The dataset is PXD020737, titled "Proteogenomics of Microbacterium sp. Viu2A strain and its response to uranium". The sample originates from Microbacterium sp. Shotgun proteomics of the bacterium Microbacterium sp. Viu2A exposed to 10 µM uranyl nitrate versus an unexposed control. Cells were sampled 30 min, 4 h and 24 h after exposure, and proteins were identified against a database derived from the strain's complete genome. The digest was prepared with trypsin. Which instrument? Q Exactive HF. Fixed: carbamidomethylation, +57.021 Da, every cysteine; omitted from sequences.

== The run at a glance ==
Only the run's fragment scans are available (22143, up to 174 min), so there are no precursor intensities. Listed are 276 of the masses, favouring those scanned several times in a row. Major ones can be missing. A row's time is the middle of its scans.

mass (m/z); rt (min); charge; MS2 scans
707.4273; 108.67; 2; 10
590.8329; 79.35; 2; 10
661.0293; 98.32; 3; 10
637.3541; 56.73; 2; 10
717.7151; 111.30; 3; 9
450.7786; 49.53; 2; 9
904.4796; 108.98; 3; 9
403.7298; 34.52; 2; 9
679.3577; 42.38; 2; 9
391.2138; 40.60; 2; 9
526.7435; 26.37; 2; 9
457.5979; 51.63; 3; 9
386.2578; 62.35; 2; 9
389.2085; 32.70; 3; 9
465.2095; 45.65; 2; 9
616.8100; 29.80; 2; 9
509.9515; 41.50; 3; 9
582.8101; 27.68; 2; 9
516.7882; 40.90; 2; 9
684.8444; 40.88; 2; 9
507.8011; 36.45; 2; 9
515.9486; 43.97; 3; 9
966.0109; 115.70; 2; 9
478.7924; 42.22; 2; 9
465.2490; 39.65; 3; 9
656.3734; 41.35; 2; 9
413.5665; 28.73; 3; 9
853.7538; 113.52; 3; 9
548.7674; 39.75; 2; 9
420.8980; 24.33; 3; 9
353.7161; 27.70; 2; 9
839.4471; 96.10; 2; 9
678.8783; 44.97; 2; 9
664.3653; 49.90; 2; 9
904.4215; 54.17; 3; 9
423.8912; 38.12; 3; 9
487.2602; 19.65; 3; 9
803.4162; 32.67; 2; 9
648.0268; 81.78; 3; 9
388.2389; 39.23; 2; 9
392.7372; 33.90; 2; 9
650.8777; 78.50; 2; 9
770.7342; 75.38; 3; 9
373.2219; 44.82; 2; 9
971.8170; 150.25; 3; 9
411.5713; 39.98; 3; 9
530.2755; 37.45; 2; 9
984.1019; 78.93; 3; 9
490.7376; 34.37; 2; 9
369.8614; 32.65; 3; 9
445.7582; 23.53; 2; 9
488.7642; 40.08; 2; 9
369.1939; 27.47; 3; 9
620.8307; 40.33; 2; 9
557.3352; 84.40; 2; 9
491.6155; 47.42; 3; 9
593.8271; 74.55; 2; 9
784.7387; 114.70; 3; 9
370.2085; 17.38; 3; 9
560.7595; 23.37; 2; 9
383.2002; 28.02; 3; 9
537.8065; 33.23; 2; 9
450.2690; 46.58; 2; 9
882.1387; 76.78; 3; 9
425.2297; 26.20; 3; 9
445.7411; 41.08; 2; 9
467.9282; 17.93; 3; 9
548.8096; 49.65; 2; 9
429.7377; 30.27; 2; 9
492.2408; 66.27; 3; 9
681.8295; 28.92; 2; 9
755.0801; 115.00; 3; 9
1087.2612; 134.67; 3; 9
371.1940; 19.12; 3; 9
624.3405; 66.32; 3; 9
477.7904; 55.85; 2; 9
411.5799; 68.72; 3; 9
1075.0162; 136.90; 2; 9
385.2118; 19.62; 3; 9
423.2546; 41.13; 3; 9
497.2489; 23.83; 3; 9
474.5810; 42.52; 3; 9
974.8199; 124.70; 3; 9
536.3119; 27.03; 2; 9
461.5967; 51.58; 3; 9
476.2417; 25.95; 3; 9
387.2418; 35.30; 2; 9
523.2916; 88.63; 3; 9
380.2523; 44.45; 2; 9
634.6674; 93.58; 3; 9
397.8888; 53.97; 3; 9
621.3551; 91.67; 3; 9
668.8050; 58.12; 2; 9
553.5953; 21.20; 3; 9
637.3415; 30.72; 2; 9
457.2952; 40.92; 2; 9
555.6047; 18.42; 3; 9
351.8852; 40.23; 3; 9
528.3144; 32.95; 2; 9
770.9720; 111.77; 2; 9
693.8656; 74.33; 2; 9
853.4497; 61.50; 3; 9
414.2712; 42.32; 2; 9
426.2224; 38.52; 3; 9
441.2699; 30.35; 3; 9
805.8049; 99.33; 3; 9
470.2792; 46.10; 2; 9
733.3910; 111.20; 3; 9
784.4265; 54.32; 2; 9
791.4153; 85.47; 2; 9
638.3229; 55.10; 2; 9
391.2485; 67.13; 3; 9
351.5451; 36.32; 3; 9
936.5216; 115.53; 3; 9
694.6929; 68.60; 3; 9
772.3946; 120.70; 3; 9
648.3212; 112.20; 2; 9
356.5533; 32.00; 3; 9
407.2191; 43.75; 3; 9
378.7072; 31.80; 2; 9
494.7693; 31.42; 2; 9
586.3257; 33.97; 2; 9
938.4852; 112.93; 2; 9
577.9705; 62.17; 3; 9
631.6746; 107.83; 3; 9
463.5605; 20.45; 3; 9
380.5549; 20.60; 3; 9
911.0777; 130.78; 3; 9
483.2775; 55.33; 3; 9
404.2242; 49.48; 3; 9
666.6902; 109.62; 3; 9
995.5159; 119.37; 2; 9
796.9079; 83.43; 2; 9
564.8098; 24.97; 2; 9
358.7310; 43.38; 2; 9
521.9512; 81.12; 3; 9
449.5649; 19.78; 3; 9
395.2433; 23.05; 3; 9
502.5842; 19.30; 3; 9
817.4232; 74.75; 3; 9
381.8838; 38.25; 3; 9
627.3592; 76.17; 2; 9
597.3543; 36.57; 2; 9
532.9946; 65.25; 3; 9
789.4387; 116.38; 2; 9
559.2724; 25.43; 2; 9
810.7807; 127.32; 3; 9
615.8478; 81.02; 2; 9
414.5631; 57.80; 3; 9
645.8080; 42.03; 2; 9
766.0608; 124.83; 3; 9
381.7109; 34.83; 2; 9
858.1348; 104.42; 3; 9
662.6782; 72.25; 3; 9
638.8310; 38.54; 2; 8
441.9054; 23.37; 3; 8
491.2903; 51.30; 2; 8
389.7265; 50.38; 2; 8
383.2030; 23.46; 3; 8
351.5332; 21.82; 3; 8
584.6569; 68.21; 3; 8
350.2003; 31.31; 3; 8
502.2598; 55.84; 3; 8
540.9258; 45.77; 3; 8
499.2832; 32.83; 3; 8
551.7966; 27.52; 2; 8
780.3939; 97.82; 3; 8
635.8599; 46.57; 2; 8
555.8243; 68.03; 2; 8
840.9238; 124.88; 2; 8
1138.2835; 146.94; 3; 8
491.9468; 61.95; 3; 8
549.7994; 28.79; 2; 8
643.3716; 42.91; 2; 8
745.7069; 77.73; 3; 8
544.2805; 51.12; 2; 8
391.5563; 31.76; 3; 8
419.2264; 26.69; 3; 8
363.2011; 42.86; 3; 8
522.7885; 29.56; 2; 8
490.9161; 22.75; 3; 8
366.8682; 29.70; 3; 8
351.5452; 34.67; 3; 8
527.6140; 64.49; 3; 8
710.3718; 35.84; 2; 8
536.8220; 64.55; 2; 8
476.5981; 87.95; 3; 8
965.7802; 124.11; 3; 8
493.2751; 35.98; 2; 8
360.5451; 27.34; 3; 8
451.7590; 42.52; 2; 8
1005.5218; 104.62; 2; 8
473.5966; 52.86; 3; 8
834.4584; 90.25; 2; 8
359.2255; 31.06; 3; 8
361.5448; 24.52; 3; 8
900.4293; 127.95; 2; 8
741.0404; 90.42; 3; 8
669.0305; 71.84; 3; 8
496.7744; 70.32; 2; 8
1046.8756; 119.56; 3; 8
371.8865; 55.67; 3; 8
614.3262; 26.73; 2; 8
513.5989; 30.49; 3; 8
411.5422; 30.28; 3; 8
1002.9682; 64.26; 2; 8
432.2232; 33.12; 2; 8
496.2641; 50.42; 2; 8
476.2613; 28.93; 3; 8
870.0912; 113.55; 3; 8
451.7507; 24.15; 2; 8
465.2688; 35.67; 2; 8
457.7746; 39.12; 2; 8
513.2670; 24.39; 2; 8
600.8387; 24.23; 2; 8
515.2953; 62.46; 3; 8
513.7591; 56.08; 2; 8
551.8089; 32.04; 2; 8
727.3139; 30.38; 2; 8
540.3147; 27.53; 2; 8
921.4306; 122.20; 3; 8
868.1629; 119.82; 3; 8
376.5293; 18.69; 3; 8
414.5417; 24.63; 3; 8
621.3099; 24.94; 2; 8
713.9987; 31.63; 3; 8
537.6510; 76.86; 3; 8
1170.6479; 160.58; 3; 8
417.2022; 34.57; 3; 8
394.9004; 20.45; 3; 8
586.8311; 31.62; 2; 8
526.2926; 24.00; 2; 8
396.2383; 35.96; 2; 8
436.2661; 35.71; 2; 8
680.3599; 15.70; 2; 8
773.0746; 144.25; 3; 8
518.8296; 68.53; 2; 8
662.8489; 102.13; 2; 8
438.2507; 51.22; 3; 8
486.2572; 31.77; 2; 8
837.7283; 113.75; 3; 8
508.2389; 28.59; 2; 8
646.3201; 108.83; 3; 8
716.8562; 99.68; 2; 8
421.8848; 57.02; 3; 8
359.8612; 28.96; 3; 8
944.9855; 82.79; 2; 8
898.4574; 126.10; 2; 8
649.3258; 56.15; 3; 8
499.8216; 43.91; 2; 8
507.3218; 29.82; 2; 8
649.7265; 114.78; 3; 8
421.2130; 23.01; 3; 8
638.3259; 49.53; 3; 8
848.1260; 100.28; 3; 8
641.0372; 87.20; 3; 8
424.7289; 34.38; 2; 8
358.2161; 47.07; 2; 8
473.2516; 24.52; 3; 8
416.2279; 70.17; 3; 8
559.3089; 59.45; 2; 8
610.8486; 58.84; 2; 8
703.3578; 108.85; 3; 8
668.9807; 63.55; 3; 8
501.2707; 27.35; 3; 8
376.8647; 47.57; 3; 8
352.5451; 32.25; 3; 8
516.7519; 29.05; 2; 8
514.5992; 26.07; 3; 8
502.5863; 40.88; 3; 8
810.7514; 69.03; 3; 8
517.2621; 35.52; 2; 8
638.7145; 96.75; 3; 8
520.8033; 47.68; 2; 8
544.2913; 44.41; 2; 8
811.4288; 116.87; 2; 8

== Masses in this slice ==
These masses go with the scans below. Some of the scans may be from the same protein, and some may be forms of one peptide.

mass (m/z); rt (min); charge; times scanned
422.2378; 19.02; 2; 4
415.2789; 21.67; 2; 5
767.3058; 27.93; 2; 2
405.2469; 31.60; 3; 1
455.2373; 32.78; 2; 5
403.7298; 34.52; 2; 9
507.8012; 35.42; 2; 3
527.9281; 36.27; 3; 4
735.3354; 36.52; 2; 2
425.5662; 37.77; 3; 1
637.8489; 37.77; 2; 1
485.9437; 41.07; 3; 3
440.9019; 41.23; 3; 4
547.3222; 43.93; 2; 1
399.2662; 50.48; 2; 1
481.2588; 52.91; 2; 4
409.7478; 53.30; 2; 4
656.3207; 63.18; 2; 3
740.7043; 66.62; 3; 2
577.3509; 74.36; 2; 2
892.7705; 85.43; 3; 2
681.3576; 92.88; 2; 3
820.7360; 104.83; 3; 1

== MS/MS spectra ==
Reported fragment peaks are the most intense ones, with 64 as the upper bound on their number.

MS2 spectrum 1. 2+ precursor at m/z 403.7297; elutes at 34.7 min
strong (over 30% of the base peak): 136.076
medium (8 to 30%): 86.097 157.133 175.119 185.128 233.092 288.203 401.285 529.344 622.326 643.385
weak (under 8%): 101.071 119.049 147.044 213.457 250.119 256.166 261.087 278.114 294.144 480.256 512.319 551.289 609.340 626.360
Possible peptides:
1) LAAAGFTR [99%]
Ion assignments: {"y1": 175.119, "y4": 480.256, "y5": 551.289, "y6": 622.326, "b2": 185.128, "b3": 256.166, "a2": 157.133, "immonium L/I": 86.097}

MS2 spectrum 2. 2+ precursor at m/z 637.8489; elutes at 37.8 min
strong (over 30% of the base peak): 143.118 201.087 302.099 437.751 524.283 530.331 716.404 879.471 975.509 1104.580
Possible peptides:
1) GIGPAYADKINR [90%]
Ion assignments: {"y6": 716.404, "y7": 879.471, "y9++": 524.283, "y10": 1104.580, "a2": 143.118}

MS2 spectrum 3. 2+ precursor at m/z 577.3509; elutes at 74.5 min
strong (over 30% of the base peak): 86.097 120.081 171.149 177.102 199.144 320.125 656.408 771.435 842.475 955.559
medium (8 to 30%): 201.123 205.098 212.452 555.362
Possible peptides:
1) VVLADTGPLLR [99%]
Ion assignments: {"y5": 555.362, "y6": 656.408, "y7": 771.435, "y8": 842.475, "y9": 955.559, "b2": 199.144, "a2": 171.149, "immonium L/I": 86.097}

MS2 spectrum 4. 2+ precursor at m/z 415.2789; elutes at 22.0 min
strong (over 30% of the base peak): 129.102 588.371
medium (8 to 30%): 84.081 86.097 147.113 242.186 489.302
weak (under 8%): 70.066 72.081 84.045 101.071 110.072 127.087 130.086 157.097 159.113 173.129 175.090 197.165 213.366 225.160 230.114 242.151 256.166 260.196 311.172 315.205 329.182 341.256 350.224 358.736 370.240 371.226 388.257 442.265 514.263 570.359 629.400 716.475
Possible peptides:
1) LKVTQIK [99%]
Ion assignments: {"y1": 147.113, "y2": 260.196, "y3": 388.257, "y4": 489.302, "y5": 588.371, "y6++": 358.736, "b2": 242.186, "b3": 341.256, "b5": 570.359, "y1-H2O": 129.102, "y1-NH3": 130.086, "y3-NH3": 371.226, "y6-NH3++": 350.224, "b2-NH3": 225.160, "internal TQ": 230.114, "internal QI": 242.151, "internal VTQ-H2O": 311.172, "internal VTQ": 329.182, "internal VTQI": 442.265, "immonium V": 72.081, "immonium Q-NH3": 84.045, "immonium K-NH3": 84.081, "immonium L/I": 86.097, "immonium Q": 101.071}

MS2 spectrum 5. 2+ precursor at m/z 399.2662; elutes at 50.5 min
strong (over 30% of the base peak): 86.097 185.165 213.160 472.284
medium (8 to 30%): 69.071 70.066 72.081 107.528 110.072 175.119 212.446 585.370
Possible peptides:
1) VLLPVTR [55%]
2) IVIPLSR [10%]
The fragments do not clearly separate these candidates.
Ion assignments for the first candidate: {"y1": 175.119, "y4": 472.284, "y5": 585.370, "b2": 213.160, "a2": 185.165, "immonium P": 70.066, "immonium V": 72.081, "immonium L/I": 86.097}

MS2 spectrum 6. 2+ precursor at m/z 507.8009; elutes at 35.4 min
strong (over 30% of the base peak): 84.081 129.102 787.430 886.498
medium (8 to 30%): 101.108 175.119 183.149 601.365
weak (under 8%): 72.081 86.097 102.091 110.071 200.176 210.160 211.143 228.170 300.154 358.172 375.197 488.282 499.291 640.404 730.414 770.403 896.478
Possible peptides:
1) KVGELLAER [99%]
Ion assignments: {"y1": 175.119, "y3": 375.197, "y4": 488.282, "y5": 601.365, "y6": 730.414, "y7": 787.430, "y8": 886.498, "b2": 228.170, "b6": 640.404, "y3-NH3": 358.172, "y7-NH3": 770.403, "b2-H2O": 210.160, "b2-NH3": 211.143, "a1": 101.108, "a2": 200.176, "precursor-NH3++": 499.291, "internal GEL": 300.154, "immonium V": 72.081, "immonium K-NH3": 84.081, "immonium L/I": 86.097}

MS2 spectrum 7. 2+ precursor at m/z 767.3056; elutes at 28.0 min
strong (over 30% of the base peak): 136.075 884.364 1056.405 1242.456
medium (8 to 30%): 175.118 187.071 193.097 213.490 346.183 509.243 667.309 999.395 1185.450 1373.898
Possible peptides:
1) AGYGEGDGCSAYGNR [99%]
Ion assignments: {"y1": 175.118, "y3": 346.183, "y4": 509.243, "y6": 667.309, "y8": 884.364, "y9": 999.395, "y10": 1056.405, "y11": 1185.450, "y12": 1242.456, "internal GE": 187.071, "immonium Y": 136.075}

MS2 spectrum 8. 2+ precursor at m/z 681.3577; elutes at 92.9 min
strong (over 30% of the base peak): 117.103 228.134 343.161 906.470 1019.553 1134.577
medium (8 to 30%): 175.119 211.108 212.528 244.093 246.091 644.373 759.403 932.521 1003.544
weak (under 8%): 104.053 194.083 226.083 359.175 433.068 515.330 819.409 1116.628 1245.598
Possible peptides:
1) VQDLFDENILR [99%]
Ion assignments: {"y1": 175.119, "y4": 515.330, "y5": 644.373, "y6": 759.403, "y7": 906.470, "y8": 1019.553, "y9": 1134.577, "b2": 228.134, "b3": 343.161, "y10-NH3": 1245.598, "b2-NH3": 211.108, "internal QD": 244.093}

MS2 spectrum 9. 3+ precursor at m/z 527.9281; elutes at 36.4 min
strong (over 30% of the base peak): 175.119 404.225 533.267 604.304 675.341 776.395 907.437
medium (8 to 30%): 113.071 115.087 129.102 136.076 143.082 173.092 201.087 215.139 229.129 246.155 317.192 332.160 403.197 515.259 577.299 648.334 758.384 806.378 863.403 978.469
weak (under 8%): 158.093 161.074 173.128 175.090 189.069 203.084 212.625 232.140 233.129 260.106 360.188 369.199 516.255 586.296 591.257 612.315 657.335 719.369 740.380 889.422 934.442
Possible peptides:
1) KSTPYAAGMAAESAAR [99%]
Ion assignments: {"y1": 175.119, "y2": 246.155, "y3": 317.192, "y4": 404.225, "y5": 533.267, "y6": 604.304, "y7": 675.341, "y8": 806.378, "y9": 863.403, "y10": 934.442, "b5": 577.299, "b6": 648.334, "b7": 719.369, "b7++": 360.188, "b8": 776.395, "b9": 907.437, "b10": 978.469, "y1-NH3": 158.093, "y2-NH3": 229.129, "y5-H2O": 515.259, "y6-H2O": 586.296, "y7-H2O": 657.335, "b8-H2O": 758.384, "b9-H2O": 889.422, "b11-H2O++": 516.255, "internal AA-CO": 115.087, "internal AA": 143.082, "internal GM-CO": 161.074, "internal AE-CO": 173.092, "internal MA-CO": 175.090, "internal GM": 189.069, "internal AE": 201.087, "internal MA": 203.084, "internal AGM": 260.106, "internal PYA": 332.160, "internal PYAA": 403.197, "internal PYAAGM": 591.257, "immonium Y": 136.076}

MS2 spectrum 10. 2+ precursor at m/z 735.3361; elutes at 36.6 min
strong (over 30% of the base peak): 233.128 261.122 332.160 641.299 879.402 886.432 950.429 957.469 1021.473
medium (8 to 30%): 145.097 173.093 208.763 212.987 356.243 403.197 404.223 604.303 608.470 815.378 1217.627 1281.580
Possible peptides:
1) STPYAAGM(ox)AAESAAR [90%]
Ion assignments: {"y4": 404.223, "y6": 604.303, "y9": 879.402, "y10": 950.429, "y11": 1021.473, "y13": 1281.580, "y13++": 641.299, "y10-CH4SO": 886.432, "y11-CH4SO": 957.469, "internal PYA": 332.160, "internal PYAA": 403.197}

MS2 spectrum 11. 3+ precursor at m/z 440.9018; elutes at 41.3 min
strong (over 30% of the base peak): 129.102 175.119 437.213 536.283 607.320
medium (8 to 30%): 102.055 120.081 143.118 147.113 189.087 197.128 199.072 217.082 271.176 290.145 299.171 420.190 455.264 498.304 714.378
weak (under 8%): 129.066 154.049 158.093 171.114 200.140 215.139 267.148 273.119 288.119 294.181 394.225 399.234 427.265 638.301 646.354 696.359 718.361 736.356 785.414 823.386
Possible peptides:
1) AKAAGVSEAVFDR [98%]
Ion assignments: {"y1": 175.119, "y2": 290.145, "y3": 437.213, "y4": 536.283, "y5": 607.320, "y6": 736.356, "y7": 823.386, "b2": 200.140, "b3": 271.176, "b5": 399.234, "b6": 498.304, "b8": 714.378, "b9": 785.414, "y1-NH3": 158.093, "y2-NH3": 273.119, "y3-NH3": 420.190, "internal AG": 129.066, "internal AV-CO": 143.118, "internal AV": 171.114, "internal SE-CO": 189.087, "internal SE-H2O": 199.072, "internal SE": 217.082, "internal SEA": 288.119, "internal AAGV": 299.171, "immonium E": 102.055, "immonium F": 120.081}

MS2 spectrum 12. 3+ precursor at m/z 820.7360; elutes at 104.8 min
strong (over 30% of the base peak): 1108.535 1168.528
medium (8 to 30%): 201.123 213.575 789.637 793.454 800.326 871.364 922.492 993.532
Possible peptides:
1) TPVALHDDGFDIADAEYAAIVEK [60%]
Ion assignments: {"y7": 793.454, "y8": 922.492, "y9": 993.532, "y10": 1108.535, "b11": 1168.528}

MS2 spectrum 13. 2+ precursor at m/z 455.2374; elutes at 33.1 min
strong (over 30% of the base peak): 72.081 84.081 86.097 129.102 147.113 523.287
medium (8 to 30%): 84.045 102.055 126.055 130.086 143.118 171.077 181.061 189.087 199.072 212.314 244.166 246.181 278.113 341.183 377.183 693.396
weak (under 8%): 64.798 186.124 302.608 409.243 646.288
Possible peptides:
1) ESGLNYVK [99%]
Ion assignments: {"y1": 147.113, "y2": 246.181, "y3": 409.243, "y4": 523.287, "y6": 693.396, "y1-H2O": 129.102, "y1-NH3": 130.086, "b2-H2O": 199.072, "b6-H2O": 646.288, "a1": 102.055, "a2": 189.087, "internal NY": 278.113, "internal NYV": 377.183, "immonium V": 72.081, "immonium E-H2O": 84.045, "immonium K-NH3": 84.081, "immonium L/I": 86.097}

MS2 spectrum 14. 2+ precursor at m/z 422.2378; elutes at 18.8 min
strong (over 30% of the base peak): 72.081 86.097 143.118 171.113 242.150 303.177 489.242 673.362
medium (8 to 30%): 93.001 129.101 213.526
Possible peptides:
1) VAAIADGAR [99%]
Ion assignments: {"y3": 303.177, "y5": 489.242, "y7": 673.362, "b2": 171.113, "b3": 242.150, "a2": 143.118, "immonium V": 72.081, "immonium L/I": 86.097}

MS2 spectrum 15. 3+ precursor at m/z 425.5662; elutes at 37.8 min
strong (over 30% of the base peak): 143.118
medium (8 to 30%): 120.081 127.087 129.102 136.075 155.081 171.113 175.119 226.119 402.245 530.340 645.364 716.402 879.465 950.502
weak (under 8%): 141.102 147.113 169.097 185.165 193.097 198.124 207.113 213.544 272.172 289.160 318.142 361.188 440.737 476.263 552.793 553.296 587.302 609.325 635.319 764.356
Possible peptides:
1) GIGPAYADKINR [99%]
Ion assignments: {"y1": 175.119, "y2": 289.160, "y3": 402.245, "y4": 530.340, "y5": 645.364, "y6": 716.402, "y7": 879.465, "y8": 950.502, "y10++": 552.793, "y11++": 609.325, "b2": 171.113, "a2": 143.118, "internal GP-CO": 127.087, "internal PA-CO": 141.102, "internal GP": 155.081, "internal PA": 169.097, "internal GPA": 226.119, "immonium Y": 136.075, "y10++ isotope": 553.296}

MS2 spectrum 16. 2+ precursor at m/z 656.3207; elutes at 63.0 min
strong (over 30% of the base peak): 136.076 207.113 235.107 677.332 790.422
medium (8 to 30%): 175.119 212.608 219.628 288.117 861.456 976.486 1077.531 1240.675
Possible peptides:
1) YATDAIGTASWR [99%]
Ion assignments: {"y1": 175.119, "y6": 677.332, "y7": 790.422, "y8": 861.456, "y9": 976.486, "y10": 1077.531, "b2": 235.107, "a2": 207.113, "internal ATD": 288.117, "immonium Y": 136.076}

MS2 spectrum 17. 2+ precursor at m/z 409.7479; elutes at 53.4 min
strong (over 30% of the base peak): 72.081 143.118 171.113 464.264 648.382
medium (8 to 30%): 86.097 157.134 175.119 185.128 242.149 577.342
Possible peptides:
1) AVAIAFAR [99%]
Ion assignments: {"y1": 175.119, "y4": 464.264, "y5": 577.342, "y6": 648.382, "b2": 171.113, "b3": 242.149, "a2": 143.118, "internal AI-CO": 157.134, "internal AI": 185.128, "immonium V": 72.081, "immonium L/I": 86.097}

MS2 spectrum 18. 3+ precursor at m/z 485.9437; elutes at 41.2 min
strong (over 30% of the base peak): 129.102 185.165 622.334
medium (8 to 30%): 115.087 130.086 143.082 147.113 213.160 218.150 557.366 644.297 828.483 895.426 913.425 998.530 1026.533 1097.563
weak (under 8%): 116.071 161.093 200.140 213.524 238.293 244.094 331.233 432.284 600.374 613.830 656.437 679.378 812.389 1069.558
Possible peptides:
1) VIGVSRDEPATLAK [90%]
Ion assignments: {"y1": 147.113, "y2": 218.150, "y3": 331.233, "y4": 432.284, "y6": 600.374, "y12++": 622.334, "b2": 213.160, "y1-H2O": 129.102, "y1-NH3": 130.086, "y2-H2O": 200.140, "y10-H2O": 1069.558, "y12-NH3++": 613.830, "a2": 185.165}

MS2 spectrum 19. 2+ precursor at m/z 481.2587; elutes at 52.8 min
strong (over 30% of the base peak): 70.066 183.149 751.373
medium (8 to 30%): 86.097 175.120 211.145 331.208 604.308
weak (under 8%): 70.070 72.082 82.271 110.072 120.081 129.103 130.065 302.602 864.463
Possible peptides:
1) PIFGTDGVR [90%]
2) PLFGTDGVR [5%]
The sequence fits with Ile and with Leu.
Ion assignments for the first candidate: {"y1": 175.120, "y3": 331.208, "y6": 604.308, "y7": 751.373, "y8": 864.463, "b2": 211.145, "a2": 183.149, "immonium P": 70.066, "immonium V": 72.082, "immonium L/I": 86.097, "immonium F": 120.081}

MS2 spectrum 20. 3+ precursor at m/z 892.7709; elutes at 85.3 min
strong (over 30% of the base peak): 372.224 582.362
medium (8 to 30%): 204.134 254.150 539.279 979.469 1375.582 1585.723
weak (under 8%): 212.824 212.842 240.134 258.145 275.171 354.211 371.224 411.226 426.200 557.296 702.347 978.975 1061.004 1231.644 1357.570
Possible peptides:
1) ADVGTLYPGYGTNHGFEESVPLPAGK [60%]
Ion assignments: {"y2": 204.134, "y3": 275.171, "y4": 372.224, "y6": 582.362, "y19++": 978.975, "b6": 557.296, "y4-H2O": 354.211, "b5-H2O": 426.200, "b6-H2O": 539.279, "b7-H2O": 702.347, "a3": 258.145}

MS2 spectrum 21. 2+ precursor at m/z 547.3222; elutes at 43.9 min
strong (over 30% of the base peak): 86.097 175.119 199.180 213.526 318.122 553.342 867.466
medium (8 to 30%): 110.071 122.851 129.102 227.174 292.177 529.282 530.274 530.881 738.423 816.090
Possible peptides:
1) LIEGQPLPAR [90%]
Ion assignments: {"y1": 175.119, "y5": 553.342, "y7": 738.423, "y8": 867.466, "b2": 227.174, "a2": 199.180, "immonium L/I": 86.097}

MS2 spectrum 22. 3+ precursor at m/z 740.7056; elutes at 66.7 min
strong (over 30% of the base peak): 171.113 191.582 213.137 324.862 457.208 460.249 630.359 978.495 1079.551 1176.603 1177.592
Possible peptides:
1) AAENAGIASSATPTGSGFGLGGGAAK [60%]
Ion assignments: {"y6": 460.249, "y8": 630.359, "y12": 978.495, "y13": 1079.551, "y14": 1176.603, "b5": 457.208, "internal GI": 171.113}

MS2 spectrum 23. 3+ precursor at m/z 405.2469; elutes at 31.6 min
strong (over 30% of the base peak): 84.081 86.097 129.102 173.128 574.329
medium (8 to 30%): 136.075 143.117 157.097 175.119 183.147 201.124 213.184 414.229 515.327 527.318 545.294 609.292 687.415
Possible peptides:
1) KVGELLAERAK [90%]
Ion assignments: {"y5": 574.329, "y6": 687.415, "b4": 414.229, "b5": 527.318, "y1-H2O": 129.102, "y2-NH3": 201.124, "internal VG": 157.097, "immonium K-NH3": 84.081, "immonium L/I": 86.097}

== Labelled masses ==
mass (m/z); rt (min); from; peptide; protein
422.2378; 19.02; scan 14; VAAIADGAR; rplR
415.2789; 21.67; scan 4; LKVTQIK; rpmD
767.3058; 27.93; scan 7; AGYGEGDGCSAYGNR; Hemagglutinin (A0AAJ5SJY6)
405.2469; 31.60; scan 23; KVGELLAERAK; rplR
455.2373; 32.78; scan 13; ESGLNYVK; sucC
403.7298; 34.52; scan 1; LAAAGFTR; M18 family aminopeptidase (A0AAJ5VA27)
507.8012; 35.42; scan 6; KVGELLAER; rplR
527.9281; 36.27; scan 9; KSTPYAAGMAAESAAR; rpsK
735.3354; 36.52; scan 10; STPYAAGM(ox)AAESAAR; rpsK
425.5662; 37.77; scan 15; GIGPAYADKINR; Adenylosuccinate synthase (A0ACD4B5X1)
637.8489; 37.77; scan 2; GIGPAYADKINR; Adenylosuccinate synthase (A0ACD4B5X1)
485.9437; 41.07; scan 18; VIGVSRDEPATLAK; bcp
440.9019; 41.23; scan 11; AKAAGVSEAVFDR; rplR
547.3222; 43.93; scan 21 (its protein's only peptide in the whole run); LIEGQPLPAR; Uncharacterized protein (A0ACD4BA51) (rests on one peptide)
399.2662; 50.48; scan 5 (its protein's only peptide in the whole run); VLLPVTR (uncertain); 5-formyltetrahydrofolate cyclo-ligase (A0ACD4B3L1), if the peptide is right (rests on one peptide)
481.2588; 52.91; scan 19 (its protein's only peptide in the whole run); PIFGTDGVR; glmM (rests on one peptide)
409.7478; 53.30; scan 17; AVAIAFAR; NAD(P)-dependent oxidoreductase (A0A4Y4B7C3)
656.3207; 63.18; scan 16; YATDAIGTASWR; M18 family aminopeptidase (A0AAJ5VA27)
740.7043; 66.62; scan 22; AAENAGIASSATPTGSGFGLGGGAAK (uncertain); ffh, if the peptide is right
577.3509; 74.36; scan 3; VVLADTGPLLR; M18 family aminopeptidase (A0AAJ5VA27)
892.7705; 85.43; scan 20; ADVGTLYPGYGTNHGFEESVPLPAGK (uncertain); Hemagglutinin (A0AAJ5SJY6), if the peptide is right
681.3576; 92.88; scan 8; VQDLFDENILR; Adenylosuccinate synthase (A0ACD4B5X1)
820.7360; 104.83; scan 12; TPVALHDDGFDIADAEYAAIVEK (uncertain); anthranilate synthase (A0AAJ5SHN7), if the peptide is right

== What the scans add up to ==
- Scans 1, 3 and 16: 3 peptides of M18 family aminopeptidase (PWF71_14280, A0AAJ5VA27, Microbacterium maritypicum). These scans cover residues 35-42, 139-149 and 344-355 of its 427 residues.
- Scans 2, 8 and 15: 2 peptides of Adenylosuccinate synthase (NMQ05_00465, A0ACD4B5X1, Microbacterium maritypicum). These scans cover residues 131-142 and 147-157 of its 428 residues.
- Scans 6, 11, 14 and 23: 4 peptides of 50S ribosomal protein L18 (rplR, A0ACD4B450, Microbacterium maritypicum). These scans cover residues 75-96 and 105-113 of its 119 residues.
- Scans 9 and 10: 2 peptides of 30S ribosomal protein S11 (rpsK, A0ACD4B3U1, Microbacterium maritypicum). These scans cover residues 60-75 of its 132 residues.